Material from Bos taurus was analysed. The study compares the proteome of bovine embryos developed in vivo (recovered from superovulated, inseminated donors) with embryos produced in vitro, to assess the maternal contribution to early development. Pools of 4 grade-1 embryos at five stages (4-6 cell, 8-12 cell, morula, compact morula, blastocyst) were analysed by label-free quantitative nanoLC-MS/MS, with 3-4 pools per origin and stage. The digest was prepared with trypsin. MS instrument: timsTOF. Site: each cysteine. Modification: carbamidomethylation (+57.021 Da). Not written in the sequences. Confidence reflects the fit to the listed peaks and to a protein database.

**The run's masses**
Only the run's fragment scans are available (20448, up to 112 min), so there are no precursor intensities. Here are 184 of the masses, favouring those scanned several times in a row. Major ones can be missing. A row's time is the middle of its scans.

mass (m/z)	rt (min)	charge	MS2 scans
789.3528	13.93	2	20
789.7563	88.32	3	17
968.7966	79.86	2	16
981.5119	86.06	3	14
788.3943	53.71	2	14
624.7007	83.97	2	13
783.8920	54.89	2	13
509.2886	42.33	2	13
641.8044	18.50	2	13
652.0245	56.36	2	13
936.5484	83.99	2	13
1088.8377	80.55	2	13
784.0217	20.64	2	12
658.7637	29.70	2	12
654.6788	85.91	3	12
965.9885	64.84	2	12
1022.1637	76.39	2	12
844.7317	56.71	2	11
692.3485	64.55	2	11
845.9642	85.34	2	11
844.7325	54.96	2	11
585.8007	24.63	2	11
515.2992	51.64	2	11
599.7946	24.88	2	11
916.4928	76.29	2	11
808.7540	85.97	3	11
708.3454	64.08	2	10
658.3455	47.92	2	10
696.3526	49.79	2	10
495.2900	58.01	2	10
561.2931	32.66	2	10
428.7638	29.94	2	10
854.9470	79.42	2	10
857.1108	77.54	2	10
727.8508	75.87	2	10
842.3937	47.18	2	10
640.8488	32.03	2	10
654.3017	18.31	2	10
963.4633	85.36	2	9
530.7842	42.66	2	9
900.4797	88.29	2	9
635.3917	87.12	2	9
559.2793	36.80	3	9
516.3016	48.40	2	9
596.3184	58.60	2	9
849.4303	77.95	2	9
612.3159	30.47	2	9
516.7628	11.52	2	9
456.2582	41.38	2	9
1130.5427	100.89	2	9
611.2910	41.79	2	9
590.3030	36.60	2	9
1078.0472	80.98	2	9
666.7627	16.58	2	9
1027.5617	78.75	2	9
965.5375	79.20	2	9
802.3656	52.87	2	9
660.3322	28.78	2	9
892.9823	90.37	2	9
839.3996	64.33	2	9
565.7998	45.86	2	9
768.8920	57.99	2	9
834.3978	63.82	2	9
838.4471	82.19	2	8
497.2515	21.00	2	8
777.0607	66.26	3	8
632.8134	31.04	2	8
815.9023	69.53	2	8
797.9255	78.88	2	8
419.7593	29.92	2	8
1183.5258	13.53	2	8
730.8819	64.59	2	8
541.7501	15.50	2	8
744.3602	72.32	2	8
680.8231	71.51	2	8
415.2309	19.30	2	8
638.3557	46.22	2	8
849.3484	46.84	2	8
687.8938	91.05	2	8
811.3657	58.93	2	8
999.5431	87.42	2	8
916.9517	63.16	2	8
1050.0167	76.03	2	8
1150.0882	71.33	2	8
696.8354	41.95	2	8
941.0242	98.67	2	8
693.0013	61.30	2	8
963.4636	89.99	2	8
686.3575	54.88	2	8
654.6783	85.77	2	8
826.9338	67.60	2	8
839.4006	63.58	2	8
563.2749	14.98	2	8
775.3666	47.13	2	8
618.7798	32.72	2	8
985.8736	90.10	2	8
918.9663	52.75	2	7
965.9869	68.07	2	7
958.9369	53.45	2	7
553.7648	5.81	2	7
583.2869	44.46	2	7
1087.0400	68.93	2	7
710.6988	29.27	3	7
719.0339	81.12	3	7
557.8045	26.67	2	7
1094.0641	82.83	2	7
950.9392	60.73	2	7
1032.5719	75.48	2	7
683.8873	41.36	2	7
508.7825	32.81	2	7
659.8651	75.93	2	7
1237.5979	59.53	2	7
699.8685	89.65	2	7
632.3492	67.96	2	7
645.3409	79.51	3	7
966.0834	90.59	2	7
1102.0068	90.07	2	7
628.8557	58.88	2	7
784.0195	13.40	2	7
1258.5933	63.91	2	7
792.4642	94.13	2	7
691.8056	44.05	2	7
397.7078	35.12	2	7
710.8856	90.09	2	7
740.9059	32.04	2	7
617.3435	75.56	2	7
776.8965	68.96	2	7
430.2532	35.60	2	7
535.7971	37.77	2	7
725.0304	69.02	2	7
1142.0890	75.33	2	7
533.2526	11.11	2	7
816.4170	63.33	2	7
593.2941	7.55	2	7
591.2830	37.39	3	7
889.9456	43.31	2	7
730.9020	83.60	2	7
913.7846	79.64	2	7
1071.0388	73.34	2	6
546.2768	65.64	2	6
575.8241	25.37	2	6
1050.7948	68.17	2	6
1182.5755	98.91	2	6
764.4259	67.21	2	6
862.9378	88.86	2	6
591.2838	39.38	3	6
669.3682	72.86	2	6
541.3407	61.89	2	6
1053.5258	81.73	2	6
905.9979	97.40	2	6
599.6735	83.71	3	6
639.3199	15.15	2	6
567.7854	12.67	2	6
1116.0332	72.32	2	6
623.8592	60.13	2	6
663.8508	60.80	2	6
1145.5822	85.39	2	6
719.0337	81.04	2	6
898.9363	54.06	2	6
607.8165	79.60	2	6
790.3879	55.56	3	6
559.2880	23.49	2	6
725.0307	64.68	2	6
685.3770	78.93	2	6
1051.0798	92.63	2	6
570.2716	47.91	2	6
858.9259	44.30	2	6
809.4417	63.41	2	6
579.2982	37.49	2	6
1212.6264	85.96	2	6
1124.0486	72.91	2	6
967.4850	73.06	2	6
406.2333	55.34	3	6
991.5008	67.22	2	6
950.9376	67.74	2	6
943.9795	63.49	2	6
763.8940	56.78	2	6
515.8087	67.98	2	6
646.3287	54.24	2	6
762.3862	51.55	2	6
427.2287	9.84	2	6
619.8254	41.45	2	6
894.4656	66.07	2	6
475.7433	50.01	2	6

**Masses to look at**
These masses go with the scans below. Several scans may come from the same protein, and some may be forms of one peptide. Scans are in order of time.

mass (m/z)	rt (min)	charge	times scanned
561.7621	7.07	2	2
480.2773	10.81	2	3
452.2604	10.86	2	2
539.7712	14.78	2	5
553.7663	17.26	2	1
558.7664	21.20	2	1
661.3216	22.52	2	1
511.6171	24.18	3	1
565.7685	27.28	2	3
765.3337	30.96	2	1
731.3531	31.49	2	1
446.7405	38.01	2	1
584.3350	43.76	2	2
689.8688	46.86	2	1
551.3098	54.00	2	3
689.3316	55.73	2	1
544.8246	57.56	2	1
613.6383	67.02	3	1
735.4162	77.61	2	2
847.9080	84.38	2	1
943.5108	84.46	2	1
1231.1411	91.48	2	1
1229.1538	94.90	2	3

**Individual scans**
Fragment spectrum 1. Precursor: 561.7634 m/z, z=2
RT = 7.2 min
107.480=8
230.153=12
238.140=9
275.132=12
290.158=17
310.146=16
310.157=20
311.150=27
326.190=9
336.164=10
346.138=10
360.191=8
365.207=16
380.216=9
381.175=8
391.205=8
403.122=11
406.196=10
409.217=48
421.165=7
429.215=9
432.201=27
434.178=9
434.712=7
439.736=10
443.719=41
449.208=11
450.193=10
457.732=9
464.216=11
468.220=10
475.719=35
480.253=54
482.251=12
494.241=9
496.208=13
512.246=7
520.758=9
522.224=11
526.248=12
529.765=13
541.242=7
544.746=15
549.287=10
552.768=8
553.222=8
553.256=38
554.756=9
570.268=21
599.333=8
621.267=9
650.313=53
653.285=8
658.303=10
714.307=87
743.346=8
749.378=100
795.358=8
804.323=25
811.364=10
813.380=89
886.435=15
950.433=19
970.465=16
Marked peaks: y3 +SM[+15.9949]K 381.175, y4 +D 496.208, y6 +AF 714.307, y7 +V 813.380, y8 +H 950.433, y8^2 475.719, y9^2 +T 526.248, b3 +ATH 310.146, b4 +V 409.217, b5 +A 480.253, y6-CH4SO 650.313, y7-CH4SO 749.378, y7-H2O 795.358, y8-CH4SO 886.435, y8-CH4SO^2 443.719, b4-H2O 391.205, b8-H2O 811.364, b8-H2O^2 406.196, prec-CH4SO^2 529.765, prec-H2O^2 552.768, prec-NH3^2 553.256, int. AFDS 421.165
Putative IDs:
  ATHVAFDSM[+15.9949]K (confidence 99%)
Source protein: 1-acylglycerol-3-phosphate O-acyltransferase 5 (AGPAT5, A0A3S5ZPU2)

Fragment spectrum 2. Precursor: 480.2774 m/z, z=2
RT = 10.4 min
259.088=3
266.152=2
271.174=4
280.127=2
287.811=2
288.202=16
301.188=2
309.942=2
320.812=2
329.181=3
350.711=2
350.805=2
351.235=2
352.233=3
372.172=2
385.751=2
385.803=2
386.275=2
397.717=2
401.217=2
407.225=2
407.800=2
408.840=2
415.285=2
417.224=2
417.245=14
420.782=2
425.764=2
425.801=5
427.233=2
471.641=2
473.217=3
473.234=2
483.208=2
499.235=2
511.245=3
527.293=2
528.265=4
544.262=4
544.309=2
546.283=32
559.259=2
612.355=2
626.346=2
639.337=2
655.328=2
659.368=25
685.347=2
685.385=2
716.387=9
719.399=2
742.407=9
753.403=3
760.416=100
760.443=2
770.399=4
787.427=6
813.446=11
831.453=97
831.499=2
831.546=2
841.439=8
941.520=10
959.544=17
Marked peaks: y2 +LR 288.202, y3 +E 417.245, y4 +E 546.283, y5 +I 659.368, y6 +T 760.416, y7 +A 831.453, b3 +KAT 301.188, y2-NH3 271.174, y6-H2O 742.407, y7-H2O 813.446, y7-H2O^2 407.225, b6-NH3 655.328, prec 959.544, int. IEE 372.172
Putative IDs:
  KATIEELR (confidence 99%)
Source protein: E3 ubiquitin-protein ligase UHRF (UHRF2, F1MFX7)

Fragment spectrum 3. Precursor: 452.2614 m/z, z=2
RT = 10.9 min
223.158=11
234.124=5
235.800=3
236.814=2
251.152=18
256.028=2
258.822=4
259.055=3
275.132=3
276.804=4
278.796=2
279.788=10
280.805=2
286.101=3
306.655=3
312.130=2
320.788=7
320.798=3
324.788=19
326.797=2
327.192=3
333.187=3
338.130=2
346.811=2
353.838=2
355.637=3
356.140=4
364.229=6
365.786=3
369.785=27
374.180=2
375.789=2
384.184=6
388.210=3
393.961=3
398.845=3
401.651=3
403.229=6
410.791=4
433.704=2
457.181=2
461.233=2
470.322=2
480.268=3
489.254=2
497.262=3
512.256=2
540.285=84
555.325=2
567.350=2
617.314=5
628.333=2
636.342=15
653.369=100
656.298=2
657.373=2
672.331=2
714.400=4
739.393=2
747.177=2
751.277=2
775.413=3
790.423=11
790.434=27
Marked peaks: y3 +IDR 403.229, y4 +H 540.285, y5 +I 653.369, y5^2 327.192, y6 +H 790.434, b2 +IH 251.152, b3 +I 364.229, y5-NH3 636.342, a2 223.158, int. HIH 388.210
Putative IDs:
  IHIHIDR (confidence 95%)
Source protein: 1-acylglycerol-3-phosphate O-acyltransferase 5 (AGPAT5, A0A3S5ZPU2)

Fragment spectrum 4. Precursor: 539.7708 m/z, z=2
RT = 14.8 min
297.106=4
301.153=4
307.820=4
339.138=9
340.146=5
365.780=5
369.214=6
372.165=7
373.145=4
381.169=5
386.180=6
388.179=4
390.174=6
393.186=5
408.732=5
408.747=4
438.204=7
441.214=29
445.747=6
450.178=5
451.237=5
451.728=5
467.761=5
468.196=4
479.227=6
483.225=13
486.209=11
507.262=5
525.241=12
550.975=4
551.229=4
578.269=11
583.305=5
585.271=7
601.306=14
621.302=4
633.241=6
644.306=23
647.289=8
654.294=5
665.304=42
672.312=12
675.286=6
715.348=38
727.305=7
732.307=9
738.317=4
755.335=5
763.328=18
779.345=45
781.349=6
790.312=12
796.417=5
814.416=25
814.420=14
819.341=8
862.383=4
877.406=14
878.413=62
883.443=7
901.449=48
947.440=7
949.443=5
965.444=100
Marked peaks: y3 +FM[+15.9949]K 441.214, y4 +H 578.269, y5 +S 665.304, y6 +N 779.345, y6^2 390.174, y7 +V 878.413, y8 +S 965.444, y8^2 483.225, y5-CH4SO 601.306, y5-H2O 647.289, y6-CH4SO 715.348, y6-H2O^2 381.169, y7-CH4SO 814.416, y8-CH4SO 901.449, y8-H2O 947.440, int. NSH 339.138, int. SHF 372.165, int. SVNS 388.179, int. VNSH 438.204, int. NSHF 486.209
Putative IDs:
  LSVNSHFM[+15.9949]K (confidence 99%)
Source protein: Acyl carrier protein, mitochondrial (NDUFAB1, P52505)

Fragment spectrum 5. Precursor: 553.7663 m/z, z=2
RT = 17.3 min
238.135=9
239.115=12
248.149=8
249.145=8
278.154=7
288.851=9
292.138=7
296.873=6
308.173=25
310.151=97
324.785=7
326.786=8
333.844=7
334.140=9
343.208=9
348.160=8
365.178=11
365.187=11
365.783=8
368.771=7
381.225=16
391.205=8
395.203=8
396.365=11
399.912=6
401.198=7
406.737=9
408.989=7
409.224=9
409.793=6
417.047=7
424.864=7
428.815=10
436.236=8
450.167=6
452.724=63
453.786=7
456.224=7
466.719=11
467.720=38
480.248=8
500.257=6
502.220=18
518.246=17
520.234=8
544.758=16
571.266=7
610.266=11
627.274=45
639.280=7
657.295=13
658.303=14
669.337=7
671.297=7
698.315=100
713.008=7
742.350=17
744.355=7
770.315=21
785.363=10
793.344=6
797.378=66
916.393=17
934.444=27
Relative to scan 1, the neutral mass is about 15.99 Da lighter. Recurring here: that scan's b3, b4 and b5. Shifted by that mass, divided by the ion's charge: that scan's y3 to 365.187, y6 to 698.315, y7 to 797.378, y8 to 934.444, y8^2 to 467.720.
Marked peaks: y2 +MK 278.154, y3 +S 365.187, y5 +FD 627.274, y6 +A 698.315, y7 +V 797.378, y8 +H 934.444, y8^2 467.720, y9^2 +T 518.246, b3 +ATH 310.151, b4 +V 409.224, b5 +A 480.248, b7 +FD 742.350, y3-NH3 348.160, y5-NH3 610.266, b3-H2O 292.138, b4-H2O 391.205, a4 381.225, prec-H2O^2 544.758, int. TH 239.115, int. HVA 308.173, int. AFD 334.140
Putative IDs:
  ATHVAFDSMK (confidence 99%)
Source protein: 1-acylglycerol-3-phosphate O-acyltransferase 5 (AGPAT5, A0A3S5ZPU2)

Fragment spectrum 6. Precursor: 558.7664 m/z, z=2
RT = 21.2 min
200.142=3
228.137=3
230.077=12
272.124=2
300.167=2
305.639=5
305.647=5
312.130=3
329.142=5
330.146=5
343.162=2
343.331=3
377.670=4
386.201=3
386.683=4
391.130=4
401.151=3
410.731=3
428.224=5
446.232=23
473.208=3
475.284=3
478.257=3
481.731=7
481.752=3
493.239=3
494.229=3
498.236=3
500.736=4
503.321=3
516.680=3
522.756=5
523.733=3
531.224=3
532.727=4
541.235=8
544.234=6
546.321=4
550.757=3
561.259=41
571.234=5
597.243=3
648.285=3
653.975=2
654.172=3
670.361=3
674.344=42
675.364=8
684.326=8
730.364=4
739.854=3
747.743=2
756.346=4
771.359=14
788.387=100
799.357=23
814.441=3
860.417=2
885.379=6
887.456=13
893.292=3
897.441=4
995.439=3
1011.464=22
Marked peaks: y4 446.232, y5 +D 561.259, y6 +I 674.344, y7 +N 788.387, y8 +V 887.456, b2 +DN 230.077, b3 +V 329.142, y3-NH3 300.167, y4-H2O 428.224, y5-NH3 544.234, y7-NH3 771.359, int. EAA 272.124, int. NID 343.162
Putative IDs:
  DNVNIDEAAR (confidence 99%)
Source protein: RAB32, member RAS oncogene family (RAB32, E1BA60)

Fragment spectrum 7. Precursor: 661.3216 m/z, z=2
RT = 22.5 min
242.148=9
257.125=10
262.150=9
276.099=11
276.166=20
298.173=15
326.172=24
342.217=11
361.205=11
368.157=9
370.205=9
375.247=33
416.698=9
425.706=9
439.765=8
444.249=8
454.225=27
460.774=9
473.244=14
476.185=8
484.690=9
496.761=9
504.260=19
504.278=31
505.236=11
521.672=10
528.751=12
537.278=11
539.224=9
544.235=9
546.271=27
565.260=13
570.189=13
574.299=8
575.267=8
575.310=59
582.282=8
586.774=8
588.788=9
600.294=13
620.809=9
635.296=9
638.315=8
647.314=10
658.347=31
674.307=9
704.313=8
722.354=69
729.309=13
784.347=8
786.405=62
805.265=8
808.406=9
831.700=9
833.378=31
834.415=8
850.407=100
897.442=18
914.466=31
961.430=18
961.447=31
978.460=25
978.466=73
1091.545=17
Marked peaks: y2 +TR 276.166, y4 +EV 504.278, y5 +A 575.310, y6 +M[+15.9949] 722.354, y7 +Q 850.407, y7^2 425.706, y8 +Q 978.466, y9 +L 1091.545, y9^2 546.271, b5 600.294, y6-CH4SO 658.347, y7-CH4SO 786.405, y7-NH3 833.378, y7-H2O^2 416.698, y8-CH4SO 914.466, y8-NH3 961.447, y9-H2O^2 537.278, b3-H2O 326.172, b4-H2O 454.225, b5-H2O 582.282, b6-H2O 729.309, int. LQ 242.148, int. QQ 257.125, int. QM[+15.9949] 276.099, int. LQQ 370.205
Putative IDs:
  ETLQQM[+15.9949]AEVTR (confidence 99%)
Source protein: Glucosidase 2 subunit beta (PRKCSH, Q28034)

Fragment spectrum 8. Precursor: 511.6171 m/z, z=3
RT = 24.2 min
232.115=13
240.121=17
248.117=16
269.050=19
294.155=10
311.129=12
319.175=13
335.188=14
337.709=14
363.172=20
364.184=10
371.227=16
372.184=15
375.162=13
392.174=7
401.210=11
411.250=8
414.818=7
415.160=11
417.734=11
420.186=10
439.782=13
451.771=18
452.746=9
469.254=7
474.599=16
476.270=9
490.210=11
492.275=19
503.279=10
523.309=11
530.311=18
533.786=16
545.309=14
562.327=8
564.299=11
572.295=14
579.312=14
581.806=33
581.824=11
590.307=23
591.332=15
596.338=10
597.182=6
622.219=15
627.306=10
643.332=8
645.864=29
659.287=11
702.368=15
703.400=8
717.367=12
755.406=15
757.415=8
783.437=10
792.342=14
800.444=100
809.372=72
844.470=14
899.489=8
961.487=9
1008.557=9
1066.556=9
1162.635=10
Marked peaks: y5 503.279, y6 +S 590.307, y7 +L 703.400, y8 +P 800.444, y9^2 +H 469.254, y10 +A 1008.557, y12 +PG 1162.635, y12^2 581.806, y13^2 +K 645.864, b3 +IEK 371.227, b6 +PGA 596.338, y4-H2O 372.184, y6-H2O 572.295, y8-NH3 783.437, b6-NH3 579.312
Putative IDs:
  IEKPGAHPLSLADGK (confidence 99%)
Source protein: E3 ubiquitin-protein ligase UHRF (UHRF2, F1MFX7)

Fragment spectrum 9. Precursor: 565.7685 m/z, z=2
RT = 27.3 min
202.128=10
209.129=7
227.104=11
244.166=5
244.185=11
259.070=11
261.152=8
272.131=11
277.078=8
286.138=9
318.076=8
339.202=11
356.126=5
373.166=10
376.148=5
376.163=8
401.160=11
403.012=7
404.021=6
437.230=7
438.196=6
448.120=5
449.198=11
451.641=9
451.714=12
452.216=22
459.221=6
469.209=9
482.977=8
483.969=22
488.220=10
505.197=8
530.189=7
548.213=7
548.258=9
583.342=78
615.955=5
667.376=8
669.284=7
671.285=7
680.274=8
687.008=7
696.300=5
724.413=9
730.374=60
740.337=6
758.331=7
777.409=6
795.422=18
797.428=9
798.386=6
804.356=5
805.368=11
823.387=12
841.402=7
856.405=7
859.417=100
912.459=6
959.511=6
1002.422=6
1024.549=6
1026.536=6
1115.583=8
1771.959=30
Marked peaks: y2 +PK 244.166, y5 +PLE 583.342, y6 +M[+15.9949] 730.374, y7 +E 859.417, b4 401.160, b7 +M[+15.9949]PL 758.331, y7-CH4SO 795.422, y7-H2O 841.402, b5-H2O 530.189, a4 373.166, int. GVE 286.138, int. VEM[+15.9949] 376.148
Putative IDs:
  DGVEM[+15.9949]PLEPK (confidence 99%)
Source protein: Junctional adhesion molecule A (F11R, Q9XT56)

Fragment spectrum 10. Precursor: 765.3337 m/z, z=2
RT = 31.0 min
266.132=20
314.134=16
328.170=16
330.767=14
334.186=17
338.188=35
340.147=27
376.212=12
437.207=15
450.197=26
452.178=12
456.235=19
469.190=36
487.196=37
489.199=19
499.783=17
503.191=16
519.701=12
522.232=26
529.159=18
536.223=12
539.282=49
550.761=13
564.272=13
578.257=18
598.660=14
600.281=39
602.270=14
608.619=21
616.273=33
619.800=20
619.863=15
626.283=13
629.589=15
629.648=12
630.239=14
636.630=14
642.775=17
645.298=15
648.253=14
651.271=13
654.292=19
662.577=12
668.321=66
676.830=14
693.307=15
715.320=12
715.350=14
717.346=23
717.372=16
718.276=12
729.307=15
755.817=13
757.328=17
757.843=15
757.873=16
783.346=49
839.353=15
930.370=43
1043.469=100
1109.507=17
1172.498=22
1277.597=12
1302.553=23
Marked peaks: y4 539.282, y5 +D 654.292, y6 +E 783.346, y7 +M[+15.9949] 930.370, y8 +L 1043.469, y8^2 522.232, y9 +E 1172.498, y10^2 +E 651.271, b4 487.196, b5 +L 600.281, b3-H2O 340.147, b4-H2O 469.190, b6-H2O 729.307
Putative IDs:
  EVEELM[+15.9949]EDTQYK (confidence 99%)
Source protein: Dickkopf-related protein 3 (DKK3, F6PSM0)

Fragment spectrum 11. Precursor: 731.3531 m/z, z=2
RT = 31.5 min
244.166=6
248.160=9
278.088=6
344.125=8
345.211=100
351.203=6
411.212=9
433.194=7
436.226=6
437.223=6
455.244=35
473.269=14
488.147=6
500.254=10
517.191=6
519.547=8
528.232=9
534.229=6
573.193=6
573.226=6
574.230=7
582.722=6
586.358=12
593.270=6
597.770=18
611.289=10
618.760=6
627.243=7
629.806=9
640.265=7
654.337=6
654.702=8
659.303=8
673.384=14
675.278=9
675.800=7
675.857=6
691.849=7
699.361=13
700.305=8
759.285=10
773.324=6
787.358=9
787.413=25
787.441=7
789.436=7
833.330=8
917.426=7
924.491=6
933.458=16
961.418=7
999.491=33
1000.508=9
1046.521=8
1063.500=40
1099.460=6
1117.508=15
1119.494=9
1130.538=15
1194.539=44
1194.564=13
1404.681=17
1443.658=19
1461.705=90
Marked peaks: y2 +TK 248.160, y3 +P 345.211, y4 +Q 473.269, y5 +I 586.358, y6 +S 673.384, y7 +N 787.441, y9 +EM[+15.9949] 1063.500, y10 +M 1194.539, y10^2 597.770, y12 +PI 1404.681, b6 675.278, b10 1117.508, y8-NH3 917.426, y10-CH4SO 1130.538, prec 1461.705
Putative IDs:
  GPIMEM[+15.9949]NSIQPTK (confidence 99%)
Source protein: Solute carrier family 2, facilitated glucose transporter member 3 (SLC2A3, P58352)

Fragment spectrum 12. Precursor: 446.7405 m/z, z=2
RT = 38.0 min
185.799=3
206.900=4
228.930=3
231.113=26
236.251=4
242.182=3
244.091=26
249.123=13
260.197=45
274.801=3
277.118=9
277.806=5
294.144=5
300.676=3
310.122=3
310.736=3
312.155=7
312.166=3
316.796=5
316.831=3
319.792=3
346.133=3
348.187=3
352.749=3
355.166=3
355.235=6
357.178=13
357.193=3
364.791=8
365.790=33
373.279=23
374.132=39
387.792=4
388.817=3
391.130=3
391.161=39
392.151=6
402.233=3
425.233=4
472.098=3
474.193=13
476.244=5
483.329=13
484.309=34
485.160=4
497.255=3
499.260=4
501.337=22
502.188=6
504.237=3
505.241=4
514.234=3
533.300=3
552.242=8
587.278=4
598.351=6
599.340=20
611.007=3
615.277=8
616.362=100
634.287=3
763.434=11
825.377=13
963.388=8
Marked peaks: y2 +IK 260.197, y3 +I 373.279, y4 +Q 501.337, y5 +D 616.362, y6 +F 763.434, b2 +EF 277.118, b3 +D 392.151, y4-H2O 483.329, y4-NH3 484.309, y5-H2O 598.351, y5-NH3 599.340, b3-H2O 374.132, b4-H2O 502.188, b5-H2O 615.277, a2 249.123, int. DQ 244.091, int. QII 355.235, int. DQI 357.178, int. FDQ 391.161
Putative IDs:
  EFDQIIK (confidence 98%)
Source protein: Fumarate hydratase, mitochondrial (FH, Q148D3)

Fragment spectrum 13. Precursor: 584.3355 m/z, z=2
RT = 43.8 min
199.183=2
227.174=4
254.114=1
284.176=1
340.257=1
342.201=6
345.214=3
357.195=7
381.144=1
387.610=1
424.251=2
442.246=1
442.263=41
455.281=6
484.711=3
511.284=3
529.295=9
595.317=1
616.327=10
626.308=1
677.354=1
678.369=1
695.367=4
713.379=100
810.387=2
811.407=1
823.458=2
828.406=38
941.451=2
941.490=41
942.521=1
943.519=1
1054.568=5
Marked peaks: y3 +PTK 345.214, y4 +P 442.263, y5 +S 529.295, y6 +S 616.327, y7 +P 713.379, y7^2 357.195, y8 +D 828.406, y9 +L 941.490, y10 +L 1054.568, b2 +LL 227.174, b3 +L 340.257, b4 +D 455.281, b8 823.458, y4-H2O 424.251, y5-H2O 511.284, y7-H2O 695.367, y8-H2O 810.387, int. LLD 342.201
Putative IDs:
  LLLDPSSPPTK (confidence 99%)
Source protein: Ragulator complex protein LAMTOR1 (LAMTOR1, Q3T0D8)

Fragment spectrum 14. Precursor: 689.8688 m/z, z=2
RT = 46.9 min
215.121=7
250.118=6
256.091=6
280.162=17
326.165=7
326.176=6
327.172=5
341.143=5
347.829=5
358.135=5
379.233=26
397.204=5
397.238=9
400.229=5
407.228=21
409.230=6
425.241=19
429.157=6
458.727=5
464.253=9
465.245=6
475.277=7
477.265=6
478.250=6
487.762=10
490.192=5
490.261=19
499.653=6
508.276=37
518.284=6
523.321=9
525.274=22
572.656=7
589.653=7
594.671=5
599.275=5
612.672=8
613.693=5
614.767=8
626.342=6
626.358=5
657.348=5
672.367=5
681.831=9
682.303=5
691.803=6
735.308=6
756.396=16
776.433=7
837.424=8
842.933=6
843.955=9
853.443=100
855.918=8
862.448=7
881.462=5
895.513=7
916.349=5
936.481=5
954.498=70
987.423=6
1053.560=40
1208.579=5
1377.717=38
Marked peaks: y4 400.229, y7 +QDL 756.396, y8 +P 853.443, y9 +T 954.498, y10 +V 1053.560, b3 +EPV 326.176, b4 +V 425.241, y9-H2O 936.481, y10-H2O^2 518.284, b4-H2O 407.228, b5-H2O 508.276, int. PQD 341.143
Putative IDs:
  EPVVTPQDLAGPR (confidence 90%)
Source protein: Microtubule associated protein 1S (MAP1S, F1N1H2)

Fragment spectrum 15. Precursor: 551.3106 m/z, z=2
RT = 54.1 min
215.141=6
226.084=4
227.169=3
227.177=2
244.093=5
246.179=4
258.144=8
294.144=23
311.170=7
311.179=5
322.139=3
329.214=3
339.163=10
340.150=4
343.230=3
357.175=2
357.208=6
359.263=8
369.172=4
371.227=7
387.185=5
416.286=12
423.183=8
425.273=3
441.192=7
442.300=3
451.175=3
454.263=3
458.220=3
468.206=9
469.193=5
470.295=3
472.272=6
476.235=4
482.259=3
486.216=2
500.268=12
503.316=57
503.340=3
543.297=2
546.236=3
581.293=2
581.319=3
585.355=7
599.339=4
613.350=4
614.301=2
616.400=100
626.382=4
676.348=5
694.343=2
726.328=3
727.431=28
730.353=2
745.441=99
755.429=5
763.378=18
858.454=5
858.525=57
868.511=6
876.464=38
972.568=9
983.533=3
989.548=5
Marked peaks: y5 616.400, y6 +E 745.441, y7 +L 858.525, y8 +N 972.568, b2 +EN 244.093, b3 +L 357.175, b4 +E 486.216, y4-H2O 470.295, y6-H2O 727.431, b2-H2O 226.084, b3-H2O 339.163, b3-NH3 340.150, b4-H2O 468.206, b4-NH3 469.193, a4 458.220, int. EK 258.144, int. LEK 371.227
Putative IDs:
  ENLEKDLLK (confidence 98%)
Source protein: Zinc finger and SCAN domain containing 5B (LOC532036, A0AAA9S9B8)
Likely interfering peptide: LLLSSLEEAK/2 at m/z 551.82, with y4 476.235, y6 676.348, y7 763.378, y8 876.464, y9 989.548

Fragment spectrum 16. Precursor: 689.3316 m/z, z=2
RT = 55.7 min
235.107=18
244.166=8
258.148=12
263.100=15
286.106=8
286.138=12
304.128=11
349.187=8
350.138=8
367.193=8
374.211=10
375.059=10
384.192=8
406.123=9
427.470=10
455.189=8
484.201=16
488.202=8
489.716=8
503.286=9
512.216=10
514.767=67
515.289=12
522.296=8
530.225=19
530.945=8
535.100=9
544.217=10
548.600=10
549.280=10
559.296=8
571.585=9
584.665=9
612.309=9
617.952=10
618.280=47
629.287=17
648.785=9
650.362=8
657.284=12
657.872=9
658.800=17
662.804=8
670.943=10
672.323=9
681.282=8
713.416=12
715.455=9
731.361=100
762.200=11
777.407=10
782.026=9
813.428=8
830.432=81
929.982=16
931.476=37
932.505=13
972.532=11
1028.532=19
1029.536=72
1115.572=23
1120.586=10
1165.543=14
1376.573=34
Marked peaks: y3 +QAR 374.211, y5 +ED 618.280, y6 +L 731.361, y7 +V 830.432, y8 +T 931.476, y9 +P 1028.532, y9^2 514.767, y10 +S 1115.572, b2 +DF 263.100, b3 +S 350.138, y10-H2O^2 549.280, b5-H2O 530.225, b6-H2O 629.287, a2 235.107, int. SPT 286.138
Putative IDs:
  DFSPTVLEDQAR (confidence 99%)
Source protein: RNA uridylyltransferase (TUT7, A0A3Q1MQL4)

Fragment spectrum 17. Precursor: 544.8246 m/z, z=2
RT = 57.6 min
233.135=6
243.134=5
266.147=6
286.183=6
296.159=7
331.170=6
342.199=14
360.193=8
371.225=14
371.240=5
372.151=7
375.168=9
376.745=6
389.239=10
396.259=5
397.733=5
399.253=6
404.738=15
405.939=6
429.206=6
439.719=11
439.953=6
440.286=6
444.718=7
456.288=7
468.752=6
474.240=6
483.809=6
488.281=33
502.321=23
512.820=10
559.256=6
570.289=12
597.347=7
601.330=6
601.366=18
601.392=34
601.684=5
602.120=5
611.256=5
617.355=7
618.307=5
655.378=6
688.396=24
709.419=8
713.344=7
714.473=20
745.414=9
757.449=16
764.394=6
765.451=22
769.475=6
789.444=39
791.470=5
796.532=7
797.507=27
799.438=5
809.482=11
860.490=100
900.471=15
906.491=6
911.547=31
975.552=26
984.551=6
Marked peaks: y3 +ELK 389.239, y4 +I 502.321, y5 +V 601.392, y6 +L 714.473, y8 +NM[+15.9949] 975.552, y8^2 488.281, b3 +INM[+15.9949] 375.168, y3-H2O 371.225, y7-CH4SO 797.507, b5-NH3 570.289, b7-CH4SO 765.451, prec-CH4SO^2 512.820, int. VIE 342.199, int. M[+15.9949]LV 360.193, int. NM[+15.9949]LV 474.240
Putative IDs:
  INM[+15.9949]LVIELK (confidence 99%)
Source protein: Cytoplasmic dynein 1 heavy chain 1 (DYNC1H1, E1BDX8)

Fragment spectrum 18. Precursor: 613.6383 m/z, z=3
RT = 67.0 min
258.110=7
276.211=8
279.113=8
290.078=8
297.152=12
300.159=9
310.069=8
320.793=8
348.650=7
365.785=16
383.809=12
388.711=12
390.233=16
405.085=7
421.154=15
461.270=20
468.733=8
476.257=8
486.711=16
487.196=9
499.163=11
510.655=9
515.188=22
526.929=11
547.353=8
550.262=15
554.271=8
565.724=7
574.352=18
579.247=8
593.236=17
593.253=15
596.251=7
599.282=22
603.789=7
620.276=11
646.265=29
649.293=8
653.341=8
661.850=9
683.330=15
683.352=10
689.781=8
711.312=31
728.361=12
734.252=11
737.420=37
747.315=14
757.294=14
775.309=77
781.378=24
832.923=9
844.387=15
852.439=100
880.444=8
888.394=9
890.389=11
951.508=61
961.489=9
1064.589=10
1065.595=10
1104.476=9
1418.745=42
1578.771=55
Marked peaks: y3 +DKK 390.233, y4 +A 461.270, y5 +I 574.352, y6 +Y 737.420, y7 +D 852.439, y8 +V 951.508, y8^2 476.257, y9 +I 1064.589, y12 +PQE 1418.745, y13 +C 1578.771, y13^3 526.929, b3 +LM[+15.9949]C 421.154, b5 +PQ 646.265, b6 +E 775.309, b7 +I 888.394, y13-NH3^2 781.378, b6-CH4SO 711.312, b6-H2O 757.294, a6 747.315, int. CPQE 515.188, y9 M+1 1065.595
Putative IDs:
  LM[+15.9949]CPQEIVDYIADKK (confidence 99%)
Source protein: Acyl carrier protein, mitochondrial (NDUFAB1, P52505)

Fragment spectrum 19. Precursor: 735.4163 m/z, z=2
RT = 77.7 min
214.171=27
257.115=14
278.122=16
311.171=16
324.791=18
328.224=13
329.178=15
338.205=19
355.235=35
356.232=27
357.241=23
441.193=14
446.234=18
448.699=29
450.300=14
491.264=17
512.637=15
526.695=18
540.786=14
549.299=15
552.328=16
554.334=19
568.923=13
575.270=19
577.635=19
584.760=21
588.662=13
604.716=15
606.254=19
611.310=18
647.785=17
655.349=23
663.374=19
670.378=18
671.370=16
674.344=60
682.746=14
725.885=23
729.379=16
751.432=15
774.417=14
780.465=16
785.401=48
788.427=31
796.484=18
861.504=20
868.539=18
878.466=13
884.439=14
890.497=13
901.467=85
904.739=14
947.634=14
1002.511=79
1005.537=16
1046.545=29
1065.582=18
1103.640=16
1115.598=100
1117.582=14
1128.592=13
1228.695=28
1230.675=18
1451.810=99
Marked peaks: y4 446.234, y5 +E 575.270, y6 +V 674.344, y8 +NL 901.467, y9 +T 1002.511, y10 +L 1115.598, y11 +L 1228.695, b3 +QLL 355.235, b7 796.484, y8-NH3 884.439, y10-H2O^2 549.299, b3-NH3 338.205, b4-H2O 450.300, b5-NH3 552.328, int. LTN-H2O 311.171, int. LTN 329.178
Putative IDs:
  QLLLTNLVEVDGR (confidence 99%)
Source protein: sn-1-specific diacylglycerol lipase ABHD11 (ABHD11, Q3SZ73)

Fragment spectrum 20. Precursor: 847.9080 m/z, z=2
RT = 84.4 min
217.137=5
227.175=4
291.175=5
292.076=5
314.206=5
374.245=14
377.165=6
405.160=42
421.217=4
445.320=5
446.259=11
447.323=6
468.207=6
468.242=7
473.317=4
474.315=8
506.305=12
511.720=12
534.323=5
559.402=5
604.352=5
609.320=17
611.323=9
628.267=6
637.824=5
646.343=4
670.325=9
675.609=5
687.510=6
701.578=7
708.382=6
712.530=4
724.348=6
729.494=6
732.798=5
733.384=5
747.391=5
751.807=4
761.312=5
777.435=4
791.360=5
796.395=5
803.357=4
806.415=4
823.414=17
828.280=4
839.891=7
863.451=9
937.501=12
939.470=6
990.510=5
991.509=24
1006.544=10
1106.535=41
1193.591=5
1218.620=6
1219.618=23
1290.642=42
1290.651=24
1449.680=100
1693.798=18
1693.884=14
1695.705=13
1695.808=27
Marked peaks: y4 446.259, y5 +Y 609.320, y6 +D 724.348, y7 +V 823.414, y10 +QEI 1193.591, y11 +P 1290.651, y13^2 +MC 791.360, b3 +LMC 405.160, a2 217.137, a3 377.165
Putative IDs:
  LMCPQEIVDYIADK (confidence 99%)
Source protein: Acyl carrier protein, mitochondrial (NDUFAB1, P52505)

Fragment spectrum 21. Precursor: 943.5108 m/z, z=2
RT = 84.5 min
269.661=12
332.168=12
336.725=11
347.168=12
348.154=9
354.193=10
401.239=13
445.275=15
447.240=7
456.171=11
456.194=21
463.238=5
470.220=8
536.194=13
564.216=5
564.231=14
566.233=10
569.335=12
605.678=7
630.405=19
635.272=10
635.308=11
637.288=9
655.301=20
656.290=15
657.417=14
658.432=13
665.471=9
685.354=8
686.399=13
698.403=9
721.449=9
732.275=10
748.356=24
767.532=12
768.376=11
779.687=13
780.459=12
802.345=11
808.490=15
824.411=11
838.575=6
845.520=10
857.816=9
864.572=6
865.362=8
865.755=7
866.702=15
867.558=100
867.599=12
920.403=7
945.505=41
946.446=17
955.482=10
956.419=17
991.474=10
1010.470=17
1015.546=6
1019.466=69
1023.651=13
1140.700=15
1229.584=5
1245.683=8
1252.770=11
Marked peaks: y4 445.275, y6 +LV 657.417, y8 +PI 867.558, y10 +GV 1023.651, b3 +M[+15.9949]VT 348.154, b5 +SE 564.231, b6 +A 635.272, b7 +L 748.356, b9 +DG 920.403, b10 +V 1019.466, b12 +PI 1229.584, a10 991.474
Putative IDs:
  M[+15.9949]VTSEALDGVPILVLANK (confidence 99%)
Source protein: ADP-ribosylation factor-related protein 1 (ARFRP1, Q32LJ2)

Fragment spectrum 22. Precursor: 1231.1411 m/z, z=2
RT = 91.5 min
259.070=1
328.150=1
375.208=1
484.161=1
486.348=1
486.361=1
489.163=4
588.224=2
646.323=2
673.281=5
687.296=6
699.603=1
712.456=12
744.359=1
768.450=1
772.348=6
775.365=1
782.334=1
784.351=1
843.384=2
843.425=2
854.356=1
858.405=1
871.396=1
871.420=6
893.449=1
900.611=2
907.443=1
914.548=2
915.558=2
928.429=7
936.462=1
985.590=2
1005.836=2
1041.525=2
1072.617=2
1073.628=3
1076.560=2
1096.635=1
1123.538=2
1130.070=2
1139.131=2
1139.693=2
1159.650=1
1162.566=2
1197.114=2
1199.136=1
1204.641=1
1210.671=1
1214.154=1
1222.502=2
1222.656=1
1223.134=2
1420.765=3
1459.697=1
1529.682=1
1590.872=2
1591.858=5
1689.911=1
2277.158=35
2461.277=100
Marked peaks: y4 486.361, y6 +PE 712.456, y8 +TT 914.548, y9 +A 985.590, y10 +S 1072.617, y11 +S 1159.650, y13 +NF 1420.765, y15 +GL 1590.872, y16 +V 1689.911, y21 2277.158, b6 673.281, b7 +V 772.348, b8 +V 871.420, b9 +G 928.429, b10 +L 1041.525, y21-H2O^2 1130.070, a7 744.359, a8 843.425, prec-CH4SO^2 1199.136, prec 2461.277, int. TPE 328.150, int. PDM[+15.9949]E 489.163, int. PDM[+15.9949]EVV 687.296, y8 M+1 915.558
Putative IDs:
  ALPDM[+15.9949]EVVGLNFSSATTPELLLK (confidence 99%)
Source protein: Cytoplasmic dynein 1 heavy chain 1 (DYNC1H1, E1BDX8)

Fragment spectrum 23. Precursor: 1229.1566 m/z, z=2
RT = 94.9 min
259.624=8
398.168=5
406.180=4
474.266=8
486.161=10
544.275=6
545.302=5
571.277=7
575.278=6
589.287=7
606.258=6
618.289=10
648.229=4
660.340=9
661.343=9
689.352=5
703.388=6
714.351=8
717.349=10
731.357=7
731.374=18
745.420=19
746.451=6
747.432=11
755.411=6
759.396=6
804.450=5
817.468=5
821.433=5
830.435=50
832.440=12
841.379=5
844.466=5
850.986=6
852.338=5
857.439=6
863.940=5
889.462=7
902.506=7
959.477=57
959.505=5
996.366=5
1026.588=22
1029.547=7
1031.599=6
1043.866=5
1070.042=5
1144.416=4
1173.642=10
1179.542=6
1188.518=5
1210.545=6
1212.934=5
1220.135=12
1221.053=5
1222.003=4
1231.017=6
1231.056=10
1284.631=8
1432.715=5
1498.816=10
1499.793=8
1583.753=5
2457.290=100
Marked peaks: y7 745.420, y10 +PLA 1026.588, y11 +F 1173.642, y14 +PID 1498.816, b5 474.266, b6 +D 589.287, b7 +A 660.340, b8 +A 731.374, b9 +V 830.435, b10 +E 959.477, b13 +PID 1284.631, b6-H2O 571.277, prec-H2O^2 1220.135, prec 2457.290
Putative IDs:
  IAAFADAAVEPIDFPLAPAYAVPK (confidence 90%)
Source protein: Acetyl-CoA acetyltransferase, mitochondrial (ACAT1, Q29RZ0)

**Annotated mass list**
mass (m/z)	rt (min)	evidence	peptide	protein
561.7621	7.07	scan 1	ATHVAFDSM[+15.9949]K	AGPAT5
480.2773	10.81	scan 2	KATIEELR	UHRF2
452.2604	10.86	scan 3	IHIHIDR	AGPAT5
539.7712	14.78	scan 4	LSVNSHFM[+15.9949]K	NDUFAB1
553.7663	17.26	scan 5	ATHVAFDSMK	AGPAT5
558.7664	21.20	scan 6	DNVNIDEAAR	RAB32
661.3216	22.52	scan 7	ETLQQM[+15.9949]AEVTR	PRKCSH
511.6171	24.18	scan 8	IEKPGAHPLSLADGK	UHRF2
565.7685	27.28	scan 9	DGVEM[+15.9949]PLEPK	F11R
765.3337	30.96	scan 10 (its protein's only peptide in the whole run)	EVEELM[+15.9949]EDTQYK	DKK3 (rests on one peptide)
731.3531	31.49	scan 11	GPIMEM[+15.9949]NSIQPTK	SLC2A3
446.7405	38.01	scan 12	EFDQIIK	Fumarate hydratase, mitochondrial (Q148D3)
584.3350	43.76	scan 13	LLLDPSSPPTK	LAMTOR1
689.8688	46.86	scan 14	EPVVTPQDLAGPR	MAP1S
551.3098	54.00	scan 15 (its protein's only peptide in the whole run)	ENLEKDLLK	Zinc finger and SCAN domain containing 5B (A0AAA9S9B8) (rests on one peptide)
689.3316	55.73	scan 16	DFSPTVLEDQAR	TUT7
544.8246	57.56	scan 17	INM[+15.9949]LVIELK	DYNC1H1
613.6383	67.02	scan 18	LM[+15.9949]CPQEIVDYIADKK	NDUFAB1
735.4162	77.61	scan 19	QLLLTNLVEVDGR	ABHD11
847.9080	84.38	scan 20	LMCPQEIVDYIADK	NDUFAB1
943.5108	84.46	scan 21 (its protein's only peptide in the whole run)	M[+15.9949]VTSEALDGVPILVLANK	ARFRP1 (rests on one peptide)
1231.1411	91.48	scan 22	ALPDM[+15.9949]EVVGLNFSSATTPELLLK	DYNC1H1
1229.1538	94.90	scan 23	IAAFADAAVEPIDFPLAPAYAVPK	ACAT1

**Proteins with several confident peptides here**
- Scans 1, 3 and 5: 2 peptides of 1-acylglycerol-3-phosphate O-acyltransferase 5 (AGPAT5, A0A3S5ZPU2). These scans cover residues 210-219 and 259-265 of its 397 residues.
- Scans 2 and 8: 2 peptides of E3 ubiquitin-protein ligase UHRF (UHRF2, F1MFX7). These scans cover residues 22-29 and 309-323 of its 802 residues.
- Scans 4, 18 and 20: 3 peptides of Acyl carrier protein, mitochondrial (NDUFAB1, P52505). These scans cover residues 98-106 and 138-152 of its 156 residues.
- Scans 17 and 22: 2 peptides of Cytoplasmic dynein 1 heavy chain 1 (DYNC1H1, E1BDX8). These scans cover residues 1421-1429 and 2636-2658 of its 4671 residues.